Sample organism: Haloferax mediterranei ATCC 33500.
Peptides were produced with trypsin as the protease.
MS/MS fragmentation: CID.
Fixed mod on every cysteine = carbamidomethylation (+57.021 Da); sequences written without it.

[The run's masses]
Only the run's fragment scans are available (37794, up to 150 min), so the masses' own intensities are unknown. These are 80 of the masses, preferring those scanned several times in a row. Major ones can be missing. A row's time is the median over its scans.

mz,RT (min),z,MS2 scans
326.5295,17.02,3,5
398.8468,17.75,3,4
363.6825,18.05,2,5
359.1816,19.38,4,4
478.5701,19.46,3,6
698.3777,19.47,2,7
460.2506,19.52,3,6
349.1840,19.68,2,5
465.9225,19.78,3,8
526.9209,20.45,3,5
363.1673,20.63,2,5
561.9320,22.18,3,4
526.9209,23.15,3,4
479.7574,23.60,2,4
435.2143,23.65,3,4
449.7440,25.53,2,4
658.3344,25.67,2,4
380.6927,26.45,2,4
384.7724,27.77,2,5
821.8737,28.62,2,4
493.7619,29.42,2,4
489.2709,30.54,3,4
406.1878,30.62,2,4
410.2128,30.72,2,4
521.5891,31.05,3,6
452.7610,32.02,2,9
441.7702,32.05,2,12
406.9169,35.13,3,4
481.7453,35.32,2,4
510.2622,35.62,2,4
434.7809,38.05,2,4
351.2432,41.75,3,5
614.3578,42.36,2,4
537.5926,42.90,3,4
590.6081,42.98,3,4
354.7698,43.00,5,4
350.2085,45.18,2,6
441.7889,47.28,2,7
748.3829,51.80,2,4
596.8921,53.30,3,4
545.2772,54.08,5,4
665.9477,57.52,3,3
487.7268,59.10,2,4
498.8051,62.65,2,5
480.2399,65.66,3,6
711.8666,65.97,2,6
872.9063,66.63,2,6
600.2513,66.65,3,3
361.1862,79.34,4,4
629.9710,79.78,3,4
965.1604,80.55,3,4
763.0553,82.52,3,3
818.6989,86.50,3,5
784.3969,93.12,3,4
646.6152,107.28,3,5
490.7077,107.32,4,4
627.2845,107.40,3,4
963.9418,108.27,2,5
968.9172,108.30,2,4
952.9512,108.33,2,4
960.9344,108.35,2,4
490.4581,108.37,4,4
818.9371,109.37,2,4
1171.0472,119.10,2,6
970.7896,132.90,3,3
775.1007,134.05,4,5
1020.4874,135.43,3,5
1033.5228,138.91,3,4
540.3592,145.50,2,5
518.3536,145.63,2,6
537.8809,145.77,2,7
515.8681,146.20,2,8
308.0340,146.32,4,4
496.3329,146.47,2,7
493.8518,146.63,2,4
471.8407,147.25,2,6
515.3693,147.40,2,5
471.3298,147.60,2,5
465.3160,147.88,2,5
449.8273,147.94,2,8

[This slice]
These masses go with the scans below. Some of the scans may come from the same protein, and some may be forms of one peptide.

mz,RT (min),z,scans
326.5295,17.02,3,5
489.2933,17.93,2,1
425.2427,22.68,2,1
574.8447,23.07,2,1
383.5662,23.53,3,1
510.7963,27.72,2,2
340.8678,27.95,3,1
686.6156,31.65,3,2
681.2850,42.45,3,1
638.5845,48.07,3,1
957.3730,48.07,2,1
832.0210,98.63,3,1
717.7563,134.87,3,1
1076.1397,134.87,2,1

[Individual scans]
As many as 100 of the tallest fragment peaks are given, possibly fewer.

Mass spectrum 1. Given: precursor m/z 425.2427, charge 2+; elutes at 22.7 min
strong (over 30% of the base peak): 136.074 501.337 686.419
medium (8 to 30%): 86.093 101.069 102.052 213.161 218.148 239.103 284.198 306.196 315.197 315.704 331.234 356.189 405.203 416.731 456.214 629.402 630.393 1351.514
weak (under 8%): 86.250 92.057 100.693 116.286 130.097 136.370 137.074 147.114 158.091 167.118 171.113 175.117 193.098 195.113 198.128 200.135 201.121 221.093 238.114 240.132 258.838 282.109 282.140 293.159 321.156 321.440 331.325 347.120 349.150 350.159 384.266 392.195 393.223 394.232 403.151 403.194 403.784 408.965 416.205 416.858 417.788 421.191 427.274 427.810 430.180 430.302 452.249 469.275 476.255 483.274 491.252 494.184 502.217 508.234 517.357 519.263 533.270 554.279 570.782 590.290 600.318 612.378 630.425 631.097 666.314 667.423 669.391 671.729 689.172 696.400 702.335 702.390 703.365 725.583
Proposed sequence: YGQAVIAK 0.90
From: Uncharacterized protein (HFX_2807, I3R8C0)
Annotation:
y1 147.114
y2 218.148
y3 331.234
y4 430.302
y5 501.337
y6 629.402
y6++ 315.197
y7 686.419
b2 221.093
b3 349.150
b5 519.263
b7 703.365
y2-NH3 201.121
y6-NH3 612.378
y7-NH3 669.391
a2 193.098
a3 321.156
parent-NH3++ 416.731
internal-AV 171.113
internal-VI 213.161
internal-AVI 284.198
immonium Q 101.069
immonium Y 136.074

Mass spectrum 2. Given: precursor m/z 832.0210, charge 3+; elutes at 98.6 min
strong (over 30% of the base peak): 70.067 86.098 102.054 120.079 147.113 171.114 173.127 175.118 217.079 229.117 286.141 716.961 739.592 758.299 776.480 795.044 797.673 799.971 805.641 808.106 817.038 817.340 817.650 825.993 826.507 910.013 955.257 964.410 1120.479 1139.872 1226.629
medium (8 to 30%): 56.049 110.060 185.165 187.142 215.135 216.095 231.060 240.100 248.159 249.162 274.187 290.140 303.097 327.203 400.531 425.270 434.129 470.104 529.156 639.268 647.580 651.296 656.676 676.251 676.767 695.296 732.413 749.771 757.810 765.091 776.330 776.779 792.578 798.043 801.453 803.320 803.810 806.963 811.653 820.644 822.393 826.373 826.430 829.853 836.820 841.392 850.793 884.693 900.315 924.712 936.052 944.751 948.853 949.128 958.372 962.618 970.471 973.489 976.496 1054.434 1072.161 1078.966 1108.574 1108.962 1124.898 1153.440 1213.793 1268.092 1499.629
Proposed sequence: no peptide assigned

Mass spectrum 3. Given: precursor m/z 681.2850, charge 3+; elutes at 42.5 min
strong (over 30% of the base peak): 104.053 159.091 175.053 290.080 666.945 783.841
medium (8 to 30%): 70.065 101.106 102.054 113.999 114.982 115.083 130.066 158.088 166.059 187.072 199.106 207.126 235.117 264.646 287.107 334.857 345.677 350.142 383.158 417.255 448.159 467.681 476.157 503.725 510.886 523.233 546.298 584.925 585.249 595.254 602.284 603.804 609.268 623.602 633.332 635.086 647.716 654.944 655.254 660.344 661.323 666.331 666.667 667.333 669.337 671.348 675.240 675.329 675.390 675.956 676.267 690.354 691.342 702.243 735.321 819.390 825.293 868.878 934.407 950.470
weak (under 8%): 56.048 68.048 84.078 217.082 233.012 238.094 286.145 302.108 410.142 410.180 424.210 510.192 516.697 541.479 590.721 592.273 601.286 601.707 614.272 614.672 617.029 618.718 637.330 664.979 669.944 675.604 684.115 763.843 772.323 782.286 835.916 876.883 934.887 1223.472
Proposed sequence: (carb)-MDWPHDPDGEEGSEGGRK 0.90
From: Uncharacterized protein (HFX_2807, I3R8C0)
Annotation:
y4 417.255
y5 546.298
y6 633.332
y7 690.354
y7++ 345.677
y8 819.390
y12++ 609.268
y14++ 735.321
y15++ 783.841
y16++ 876.883
y16+++ 584.925
y17++ 934.407
b1 175.053
b2 290.080
b3 476.157
b6 825.293
y5-H2O++ 264.646
b8-H2O++ 510.192
a3 448.159
parent-NH3+++ 675.604
internal-PHD 350.142
immonium P 70.065
immonium K 101.106
immonium E 102.054
immonium M 104.053
immonium W 159.091

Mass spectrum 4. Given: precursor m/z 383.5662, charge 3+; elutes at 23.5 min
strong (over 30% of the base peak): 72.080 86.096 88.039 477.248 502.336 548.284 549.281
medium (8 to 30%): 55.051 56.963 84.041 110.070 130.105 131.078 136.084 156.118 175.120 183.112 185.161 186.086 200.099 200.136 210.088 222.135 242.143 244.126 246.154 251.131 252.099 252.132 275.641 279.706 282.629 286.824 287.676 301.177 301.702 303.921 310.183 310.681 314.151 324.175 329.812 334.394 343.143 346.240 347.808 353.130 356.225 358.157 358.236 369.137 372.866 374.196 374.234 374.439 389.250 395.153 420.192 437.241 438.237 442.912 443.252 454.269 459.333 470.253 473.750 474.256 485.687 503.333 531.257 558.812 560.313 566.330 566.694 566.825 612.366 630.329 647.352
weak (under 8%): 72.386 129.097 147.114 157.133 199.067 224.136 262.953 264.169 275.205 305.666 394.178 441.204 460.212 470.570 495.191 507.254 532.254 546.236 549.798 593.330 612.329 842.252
Proposed sequence: KYGQAVIAK(carb)K 0.55; else KYGQAVIAKK(carb) 0.35
The site of the modification is ambiguous.
From: Uncharacterized protein (HFX_2807, I3R8C0)
Annotation for the leading candidate:
y1 147.114
y3 389.250
y4 502.336
b4 477.248
b5 548.284
b6 647.352
b6++ 324.175
b4-NH3 460.212
b5-NH3 531.257
b6-NH3 630.329
a2 264.169
internal-YGQA 420.192
immonium V 72.080
immonium L/I 86.096

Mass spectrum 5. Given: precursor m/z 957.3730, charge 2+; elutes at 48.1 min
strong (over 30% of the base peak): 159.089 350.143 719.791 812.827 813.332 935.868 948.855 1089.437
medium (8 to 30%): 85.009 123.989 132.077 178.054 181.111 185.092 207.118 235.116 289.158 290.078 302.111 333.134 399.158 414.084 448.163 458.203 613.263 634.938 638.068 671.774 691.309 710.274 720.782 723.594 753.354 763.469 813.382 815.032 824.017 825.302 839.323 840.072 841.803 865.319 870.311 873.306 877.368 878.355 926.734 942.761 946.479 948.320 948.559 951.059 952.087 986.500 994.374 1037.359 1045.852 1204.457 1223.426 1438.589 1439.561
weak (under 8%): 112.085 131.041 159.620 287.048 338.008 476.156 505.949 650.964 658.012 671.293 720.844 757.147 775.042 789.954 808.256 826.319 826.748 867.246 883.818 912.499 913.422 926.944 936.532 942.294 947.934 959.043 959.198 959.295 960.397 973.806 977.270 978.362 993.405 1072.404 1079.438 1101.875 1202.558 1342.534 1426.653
Proposed sequence: (carb)-MDWPHDPDGEEGSEGGR 0.45
From: Uncharacterized protein (HFX_2807, I3R8C0), if the peptide is right
Annotation:
y3 289.158
y7 691.309
y9 877.368
y11 1089.437
y12 1204.457
y14 1438.589
y14++ 719.791
y15++ 812.827
b2 290.078
b3 476.156
b5 710.274
b6 825.302
b8 1037.359
b10 1223.426
b15++ 841.803
b16++ 870.311
y11-NH3 1072.404
a3 448.163
parent-NH3++ 948.855
internal-PHD 350.143
immonium R-NH3 112.085
immonium W 159.089
y15++ isotope 813.332

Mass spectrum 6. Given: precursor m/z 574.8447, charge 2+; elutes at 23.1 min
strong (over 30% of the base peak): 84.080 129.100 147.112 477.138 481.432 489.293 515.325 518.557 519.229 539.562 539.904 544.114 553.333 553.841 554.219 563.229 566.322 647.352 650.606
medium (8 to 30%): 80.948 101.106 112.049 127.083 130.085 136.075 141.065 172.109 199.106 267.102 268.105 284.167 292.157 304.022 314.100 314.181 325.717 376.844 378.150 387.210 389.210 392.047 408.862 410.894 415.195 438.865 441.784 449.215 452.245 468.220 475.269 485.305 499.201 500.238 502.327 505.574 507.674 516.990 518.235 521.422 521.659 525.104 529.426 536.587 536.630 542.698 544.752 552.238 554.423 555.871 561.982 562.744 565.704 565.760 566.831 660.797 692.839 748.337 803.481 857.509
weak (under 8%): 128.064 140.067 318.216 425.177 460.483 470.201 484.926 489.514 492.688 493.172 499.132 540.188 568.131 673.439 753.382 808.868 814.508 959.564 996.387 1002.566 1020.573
Proposed sequence: KYGQAVIAK(carb)K 0.40
From: Uncharacterized protein (HFX_2807, I3R8C0), if the peptide is right
Annotation:
y1 147.112
y2 318.216
y4 502.327
y8 857.509
y9 1020.573
b6 647.352
b9 1002.566
y1-H2O 129.100
y1-NH3 130.085
y4-NH3 485.305
a1 101.106
parent-NH3++ 566.322
immonium K-NH3 84.080
immonium Y 136.075

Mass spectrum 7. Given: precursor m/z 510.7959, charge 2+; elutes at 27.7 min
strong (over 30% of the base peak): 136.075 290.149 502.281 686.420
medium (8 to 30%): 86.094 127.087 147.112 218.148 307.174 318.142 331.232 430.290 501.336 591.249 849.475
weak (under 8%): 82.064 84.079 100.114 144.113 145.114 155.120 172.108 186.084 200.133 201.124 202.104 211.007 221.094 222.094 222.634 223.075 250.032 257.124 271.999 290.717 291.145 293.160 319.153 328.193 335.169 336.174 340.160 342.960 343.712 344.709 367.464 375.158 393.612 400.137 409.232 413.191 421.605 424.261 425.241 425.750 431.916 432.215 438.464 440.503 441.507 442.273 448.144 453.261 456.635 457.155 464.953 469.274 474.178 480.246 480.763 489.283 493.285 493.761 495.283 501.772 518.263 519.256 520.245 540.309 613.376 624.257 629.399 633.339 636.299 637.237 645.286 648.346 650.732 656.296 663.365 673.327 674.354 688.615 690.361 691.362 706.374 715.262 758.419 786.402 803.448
Against scan 1, this peptide measures about 171.11 Da heavier. Shared peaks include that scan's y1, y2, y3, y5, y6 and y7. Shifted by that mass: that scan's b3 to 520.245 (b4 here), b5 to 690.361 (b6 here).
Proposed sequence: K(carb)YGQAVIAK 0.60; else (carb)-KYGQAVIAK 0.30
The site of the modification is ambiguous.
From: Uncharacterized protein (HFX_2807, I3R8C0)
Annotation for the leading candidate:
y1 147.112
y2 218.148
y3 331.232
y5 501.336
y6 629.399
y7 686.420
y7++ 343.712
y8 849.475
y8++ 425.241
b2 335.169
b4 520.245
b6 690.361
b7 803.448
y2-NH3 201.124
b2-NH3 318.142
b3-NH3 375.158
b6-NH3 673.327
b7-NH3 786.402
a1 144.113
a2 307.174
parent-NH3++ 502.281
internal-GQA 257.124
immonium L/I 86.094
immonium Y 136.075

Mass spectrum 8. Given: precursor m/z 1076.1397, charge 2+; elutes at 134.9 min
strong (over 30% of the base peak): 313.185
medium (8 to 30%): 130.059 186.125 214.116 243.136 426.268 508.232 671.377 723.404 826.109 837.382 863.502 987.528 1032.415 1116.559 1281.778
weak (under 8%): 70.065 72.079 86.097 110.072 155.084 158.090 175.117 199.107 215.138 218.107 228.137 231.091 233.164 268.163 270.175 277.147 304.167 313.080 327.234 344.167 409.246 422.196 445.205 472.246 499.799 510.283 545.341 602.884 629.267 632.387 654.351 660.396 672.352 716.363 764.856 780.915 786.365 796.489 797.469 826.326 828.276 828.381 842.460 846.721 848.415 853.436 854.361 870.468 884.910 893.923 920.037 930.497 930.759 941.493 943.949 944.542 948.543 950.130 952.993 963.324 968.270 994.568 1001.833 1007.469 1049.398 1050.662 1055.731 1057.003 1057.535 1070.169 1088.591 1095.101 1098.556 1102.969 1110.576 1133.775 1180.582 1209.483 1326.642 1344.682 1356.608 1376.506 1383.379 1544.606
Proposed sequence: NVVIPEAFPGILTGTILALGR 0.90
From: Phosphate transport system permease protein PstA (pstA2, I3R761)
Annotation:
y1 175.117
y13 1281.778
y17++ 863.502
y18++ 920.037
b2 214.116
b3 313.185
b4 426.268
b7 723.404
b8 870.468
y1-NH3 158.090
y13-H2O++ 632.387
b4-NH3 409.246
b8-NH3 853.436
a2 186.125
internal-PGI 268.163
internal-PEAF 445.205
immonium P 70.065
immonium V 72.079
immonium L/I 86.097

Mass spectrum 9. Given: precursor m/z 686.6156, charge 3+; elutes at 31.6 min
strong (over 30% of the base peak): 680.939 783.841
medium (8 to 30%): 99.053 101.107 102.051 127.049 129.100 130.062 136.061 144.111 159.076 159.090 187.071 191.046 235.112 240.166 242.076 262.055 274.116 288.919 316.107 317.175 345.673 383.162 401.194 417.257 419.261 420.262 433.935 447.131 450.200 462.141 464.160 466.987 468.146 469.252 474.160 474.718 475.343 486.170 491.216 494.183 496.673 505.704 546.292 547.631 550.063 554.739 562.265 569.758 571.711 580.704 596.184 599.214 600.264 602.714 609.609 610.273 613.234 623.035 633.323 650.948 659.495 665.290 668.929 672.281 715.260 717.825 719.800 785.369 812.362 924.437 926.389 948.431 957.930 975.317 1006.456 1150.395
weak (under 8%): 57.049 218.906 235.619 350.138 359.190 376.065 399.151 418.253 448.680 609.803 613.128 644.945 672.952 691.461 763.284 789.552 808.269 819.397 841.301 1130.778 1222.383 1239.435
Compared with scan 3, the neutral mass is about 15.99 Da heavier. The peaks in common include that scan's y4, y5, y6, y7++, y8 and y15++. Shifted by that mass: scan 3's b1 to 191.046, b6 to 841.301.
Proposed sequence: (carb)-M(ox)DWPHDPDGEEGSEGGRK 0.85
From: Uncharacterized protein (HFX_2807, I3R8C0)
Annotation:
y4 417.257
y5 546.292
y6 633.323
y6++ 317.175
y7++ 345.673
y8 819.397
y9 948.431
y9++ 474.718
y15++ 783.841
b1 191.046
b6 841.301
b10 1239.435
y1-H2O 129.100
y8-H2O++ 401.194
y12-H2O++ 600.264
b2-CH4SO 242.076
a3 464.160
parent-NH3+++ 680.939
internal-PDGE 399.151
immonium K 101.107
immonium W 159.090

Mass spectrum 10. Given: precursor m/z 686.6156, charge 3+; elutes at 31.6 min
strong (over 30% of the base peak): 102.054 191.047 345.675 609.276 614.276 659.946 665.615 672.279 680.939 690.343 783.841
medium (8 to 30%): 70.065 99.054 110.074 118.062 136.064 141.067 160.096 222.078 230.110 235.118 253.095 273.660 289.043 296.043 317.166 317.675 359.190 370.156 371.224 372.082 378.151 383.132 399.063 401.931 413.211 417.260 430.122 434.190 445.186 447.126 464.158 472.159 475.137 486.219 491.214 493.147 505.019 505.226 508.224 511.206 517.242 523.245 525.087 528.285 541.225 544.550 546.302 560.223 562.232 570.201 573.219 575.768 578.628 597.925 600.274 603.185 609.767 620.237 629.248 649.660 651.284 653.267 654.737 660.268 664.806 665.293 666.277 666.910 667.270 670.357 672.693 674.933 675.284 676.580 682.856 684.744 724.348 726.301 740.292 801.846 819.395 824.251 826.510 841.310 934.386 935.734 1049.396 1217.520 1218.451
Proposed sequence: (carb)-M(ox)DWPHDPDGEEGSEGGRK 0.40
From: Uncharacterized protein (HFX_2807, I3R8C0), if the peptide is right
Annotation:
y4 417.260
y5 546.302
y6++ 317.166
y7 690.343
y7++ 345.675
y8 819.395
y12 1217.520
y12++ 609.276
y15++ 783.841
y17++ 934.386
b1 191.047
b6 841.310
b11++ 684.744
y5-H2O 528.285
y12-H2O++ 600.274
y14-H2O++ 726.301
a3 464.158
parent-NH3+++ 680.939
immonium P 70.065
immonium E 102.054
immonium H 110.074

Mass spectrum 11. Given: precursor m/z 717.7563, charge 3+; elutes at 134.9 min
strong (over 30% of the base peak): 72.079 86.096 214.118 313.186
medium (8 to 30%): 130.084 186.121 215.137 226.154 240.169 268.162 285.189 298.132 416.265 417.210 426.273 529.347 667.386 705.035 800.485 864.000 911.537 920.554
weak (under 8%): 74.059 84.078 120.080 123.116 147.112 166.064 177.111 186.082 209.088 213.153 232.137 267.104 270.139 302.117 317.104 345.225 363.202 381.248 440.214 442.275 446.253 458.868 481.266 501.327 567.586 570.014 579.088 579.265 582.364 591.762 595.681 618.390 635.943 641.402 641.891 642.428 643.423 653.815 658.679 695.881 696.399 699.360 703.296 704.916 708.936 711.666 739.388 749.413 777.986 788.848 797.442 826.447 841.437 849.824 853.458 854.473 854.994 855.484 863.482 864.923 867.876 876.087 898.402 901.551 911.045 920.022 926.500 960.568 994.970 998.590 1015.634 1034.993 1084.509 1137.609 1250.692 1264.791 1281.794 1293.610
Same neutral mass as scan 8, at another charge and at about the same time. The peaks in common include scan 8's b2, b3, b4 and y13.
Proposed sequence: NVVIPEAFPGILTGTILALGR 0.99
From: Phosphate transport system permease protein PstA (pstA2, I3R761)
Annotation:
y2 232.137
y3 345.225
y4 416.265
y5 529.347
y6 642.428
y8 800.485
y9 901.551
y13 1281.794
y13++ 641.402
y17++ 863.482
b2 214.118
b3 313.186
b4 426.273
b11 1137.609
b12 1250.692
y9-H2O++ 442.275
y17-NH3++ 854.994
y18-H2O++ 911.045
y18-NH3++ 911.537
y19-H2O++ 960.568
b8-NH3 853.458
a2 186.121
a3 285.189
internal-LT 215.137
internal-PGI 268.162
internal-PGIL 381.248
immonium V 72.079
immonium T 74.059
immonium L/I 86.096
immonium F 120.080

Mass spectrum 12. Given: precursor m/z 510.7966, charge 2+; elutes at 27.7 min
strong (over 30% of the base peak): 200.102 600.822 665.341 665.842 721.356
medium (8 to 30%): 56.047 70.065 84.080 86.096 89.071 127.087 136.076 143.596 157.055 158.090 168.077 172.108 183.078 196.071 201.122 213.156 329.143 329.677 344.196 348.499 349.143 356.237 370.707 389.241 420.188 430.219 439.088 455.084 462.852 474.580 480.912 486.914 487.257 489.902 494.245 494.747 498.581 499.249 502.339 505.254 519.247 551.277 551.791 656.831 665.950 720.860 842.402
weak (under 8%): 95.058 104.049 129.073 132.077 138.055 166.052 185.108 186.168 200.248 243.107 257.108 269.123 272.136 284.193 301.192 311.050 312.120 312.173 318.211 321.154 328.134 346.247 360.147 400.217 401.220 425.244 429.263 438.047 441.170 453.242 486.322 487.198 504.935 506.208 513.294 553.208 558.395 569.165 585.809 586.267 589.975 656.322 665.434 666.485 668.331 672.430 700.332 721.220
Proposed sequence: YGQAVIAK(carb)K 0.15; else YGQAVIAKK(carb) 0.15
The site of the modification is ambiguous.
From: Uncharacterized protein (HFX_2807, I3R8C0), if the peptide is right
Annotation for the leading candidate:
y2 318.211
y3 389.241
y4 502.339
y6 672.430
y8++ 429.263
b3 349.143
b4 420.188
b5 519.247
y2-NH3 301.192
a3 321.154
immonium K-NH3 84.080
immonium L/I 86.096
immonium Y 136.076

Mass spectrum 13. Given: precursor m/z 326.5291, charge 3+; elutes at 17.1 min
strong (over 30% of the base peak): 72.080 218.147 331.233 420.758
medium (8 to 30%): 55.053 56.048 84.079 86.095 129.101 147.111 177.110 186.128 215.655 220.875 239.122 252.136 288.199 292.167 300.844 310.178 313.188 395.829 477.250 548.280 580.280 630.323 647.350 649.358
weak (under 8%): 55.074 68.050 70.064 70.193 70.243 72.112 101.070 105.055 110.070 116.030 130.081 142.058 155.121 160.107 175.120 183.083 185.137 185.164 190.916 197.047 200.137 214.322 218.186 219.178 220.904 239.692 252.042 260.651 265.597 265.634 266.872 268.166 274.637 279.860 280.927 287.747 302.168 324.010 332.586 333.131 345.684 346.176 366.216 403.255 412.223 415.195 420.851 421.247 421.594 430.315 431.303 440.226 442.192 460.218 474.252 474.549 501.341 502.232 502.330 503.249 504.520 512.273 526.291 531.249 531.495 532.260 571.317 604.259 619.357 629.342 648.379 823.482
Compared with scan 1, the neutral mass is about 128.09 Da heavier. Recurring here: scan 1's y1, y2, y3 and y5. Moved by the same mass: that scan's b3 to 477.250 (b4 here), b5 to 647.350 (b6 here).
Proposed sequence: KYGQAVIAK 0.99
From: Uncharacterized protein (HFX_2807, I3R8C0)
Annotation:
y1 147.111
y2 218.147
y3 331.233
y4++ 215.655
y5 501.341
b2 292.167
b4 477.250
b4++ 239.122
b5 548.280
b6 647.350
y1-H2O 129.101
y2-H2O 200.137
b4-NH3 460.218
b5-NH3 531.249
b6-H2O 629.342
b6-NH3 630.323
a6 619.357
immonium V 72.080
immonium L/I 86.095
immonium Q 101.070

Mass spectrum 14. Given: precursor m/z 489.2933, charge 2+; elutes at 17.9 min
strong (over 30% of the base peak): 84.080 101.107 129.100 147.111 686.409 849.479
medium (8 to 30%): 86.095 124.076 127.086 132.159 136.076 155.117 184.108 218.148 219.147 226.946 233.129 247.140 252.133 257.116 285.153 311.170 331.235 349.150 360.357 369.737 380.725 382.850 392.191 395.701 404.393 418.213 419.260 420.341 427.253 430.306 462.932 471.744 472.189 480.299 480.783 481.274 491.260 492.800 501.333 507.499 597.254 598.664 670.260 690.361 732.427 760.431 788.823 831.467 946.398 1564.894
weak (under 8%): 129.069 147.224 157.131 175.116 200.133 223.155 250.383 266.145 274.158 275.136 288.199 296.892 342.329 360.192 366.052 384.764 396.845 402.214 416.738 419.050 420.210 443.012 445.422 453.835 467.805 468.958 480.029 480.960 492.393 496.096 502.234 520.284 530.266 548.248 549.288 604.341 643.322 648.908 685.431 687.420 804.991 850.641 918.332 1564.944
Same neutral mass as scan 13, at another charge. Shared peaks include that scan's y1, y2, y3 and y5.
Proposed sequence: KYGQAVIAK 0.99
From: Uncharacterized protein (HFX_2807, I3R8C0)
Annotation:
y1 147.111
y2 218.148
y3 331.235
y4 430.306
y5 501.333
y7 686.409
y8 849.479
b7 760.431
b7++ 380.725
b8 831.467
y1-H2O 129.100
y8-NH3++ 416.738
b2-H2O 274.158
b2-NH3 275.136
b5-H2O 530.266
a1 101.107
parent-NH3++ 480.783
internal-YGQ 349.150
immonium K-NH3 84.080
immonium L/I 86.095
immonium Y 136.076

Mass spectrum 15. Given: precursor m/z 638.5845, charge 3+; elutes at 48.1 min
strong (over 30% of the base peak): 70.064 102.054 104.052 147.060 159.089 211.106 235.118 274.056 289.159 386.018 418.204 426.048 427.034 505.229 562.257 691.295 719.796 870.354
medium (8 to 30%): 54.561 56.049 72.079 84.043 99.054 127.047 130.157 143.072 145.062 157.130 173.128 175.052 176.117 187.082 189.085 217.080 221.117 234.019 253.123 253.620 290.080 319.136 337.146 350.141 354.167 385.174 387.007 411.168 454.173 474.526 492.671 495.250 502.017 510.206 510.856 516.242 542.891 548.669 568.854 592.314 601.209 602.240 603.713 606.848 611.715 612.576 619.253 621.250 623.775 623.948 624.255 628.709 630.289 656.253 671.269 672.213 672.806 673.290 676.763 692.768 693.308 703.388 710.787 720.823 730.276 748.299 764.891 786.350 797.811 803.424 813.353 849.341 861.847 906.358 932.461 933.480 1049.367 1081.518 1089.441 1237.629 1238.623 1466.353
Against scan 3, the neutral mass is about 128.10 Da lighter. The peaks in common include scan 3's b1 and b2. Moved by the same mass: that scan's y4 to 289.159 (y3 here), y5 to 418.204 (y4 here), y6 to 505.229 (y5 here), y7 to 562.257 (y6 here), y8 to 691.295 (y7 here).
Proposed sequence: (carb)-MDWPHDPDGEEGSEGGR 0.90
From: Uncharacterized protein (HFX_2807, I3R8C0)
Annotation:
y3 289.159
y4 418.204
y5 505.229
y5++ 253.123
y6 562.257
y7 691.295
y11 1089.441
y13++ 671.269
y14++ 719.796
y16++ 870.354
b1 175.052
b2 290.080
y7-H2O 673.290
y7-H2O++ 337.146
y14-H2O++ 710.787
y16-NH3++ 861.847
a1 147.060
immonium P 70.064
immonium E-H2O 84.043
immonium E 102.054
immonium M 104.052
immonium W 159.089

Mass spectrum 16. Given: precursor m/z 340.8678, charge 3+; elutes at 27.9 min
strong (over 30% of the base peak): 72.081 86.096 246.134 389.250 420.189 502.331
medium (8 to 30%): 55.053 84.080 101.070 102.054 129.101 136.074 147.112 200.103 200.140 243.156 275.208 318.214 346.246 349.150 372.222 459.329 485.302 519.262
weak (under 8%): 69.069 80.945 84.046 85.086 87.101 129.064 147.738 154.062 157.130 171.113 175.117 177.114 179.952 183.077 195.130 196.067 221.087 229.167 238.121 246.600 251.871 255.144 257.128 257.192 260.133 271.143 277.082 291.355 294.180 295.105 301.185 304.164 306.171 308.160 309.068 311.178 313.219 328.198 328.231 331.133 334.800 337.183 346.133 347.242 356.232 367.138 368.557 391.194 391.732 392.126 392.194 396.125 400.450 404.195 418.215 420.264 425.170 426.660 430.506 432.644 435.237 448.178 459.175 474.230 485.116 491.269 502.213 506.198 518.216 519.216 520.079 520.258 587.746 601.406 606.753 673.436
Against scan 1, this peptide measures about 171.11 Da heavier. Recurring here: scan 1's b3, b5 and y1. Moved by the same mass: that scan's y2 to 389.250 (y3 here), y4 to 601.406 (y5 here).
Proposed sequence: YGQAVIAK(carb)K 0.90
From: Uncharacterized protein (HFX_2807, I3R8C0)
Annotation:
y1 147.112
y2 318.214
y3 389.250
y3++ 195.130
y4 502.331
y5 601.406
b3 349.150
b4 420.189
b5 519.262
y1-H2O 129.101
y2-NH3 301.185
y3-NH3 372.222
y4-NH3 485.302
y4-NH3++ 243.156
a4 392.194
internal-AV 171.113
internal-QA 200.103
immonium V 72.081
immonium Q-NH3 84.046
immonium K-NH3 84.080
immonium L/I 86.096
immonium Q 101.070
immonium Y 136.074
immonium L/I isotope 87.101

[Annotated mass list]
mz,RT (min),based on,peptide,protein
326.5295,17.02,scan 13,KYGQAVIAK,Uncharacterized protein (I3R8C0)
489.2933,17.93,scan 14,KYGQAVIAK,Uncharacterized protein (I3R8C0)
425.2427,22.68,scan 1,YGQAVIAK,Uncharacterized protein (I3R8C0)
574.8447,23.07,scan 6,KYGQAVIAK(carb)K (only a guess),"Uncharacterized protein (I3R8C0), if the peptide is right"
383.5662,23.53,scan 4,KYGQAVIAK(carb)K (site uncertain),Uncharacterized protein (I3R8C0)
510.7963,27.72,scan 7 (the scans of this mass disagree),K(carb)YGQAVIAK (site uncertain),Uncharacterized protein (I3R8C0)
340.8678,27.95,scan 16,YGQAVIAK(carb)K,Uncharacterized protein (I3R8C0)
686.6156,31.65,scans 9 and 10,(carb)-M(ox)DWPHDPDGEEGSEGGRK,Uncharacterized protein (I3R8C0)
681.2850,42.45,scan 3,(carb)-MDWPHDPDGEEGSEGGRK,Uncharacterized protein (I3R8C0)
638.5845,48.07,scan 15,(carb)-MDWPHDPDGEEGSEGGR,Uncharacterized protein (I3R8C0)
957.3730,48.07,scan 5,(carb)-MDWPHDPDGEEGSEGGR (only a guess),"Uncharacterized protein (I3R8C0), if the peptide is right"
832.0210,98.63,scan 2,unknown,-
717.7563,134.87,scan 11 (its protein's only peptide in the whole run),NVVIPEAFPGILTGTILALGR,pstA2 (rests on one peptide)
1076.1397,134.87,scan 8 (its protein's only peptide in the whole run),NVVIPEAFPGILTGTILALGR,pstA2 (rests on one peptide)

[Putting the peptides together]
- Scans 1, 3, 4, 7, 9, 13, 14, 15 and 16: 6 peptides of Uncharacterized protein (HFX_2807, I3R8C0). These scans cover residues 1-27 of its 106 residues. Scans 5, 6, 10 and 12 may belong here too.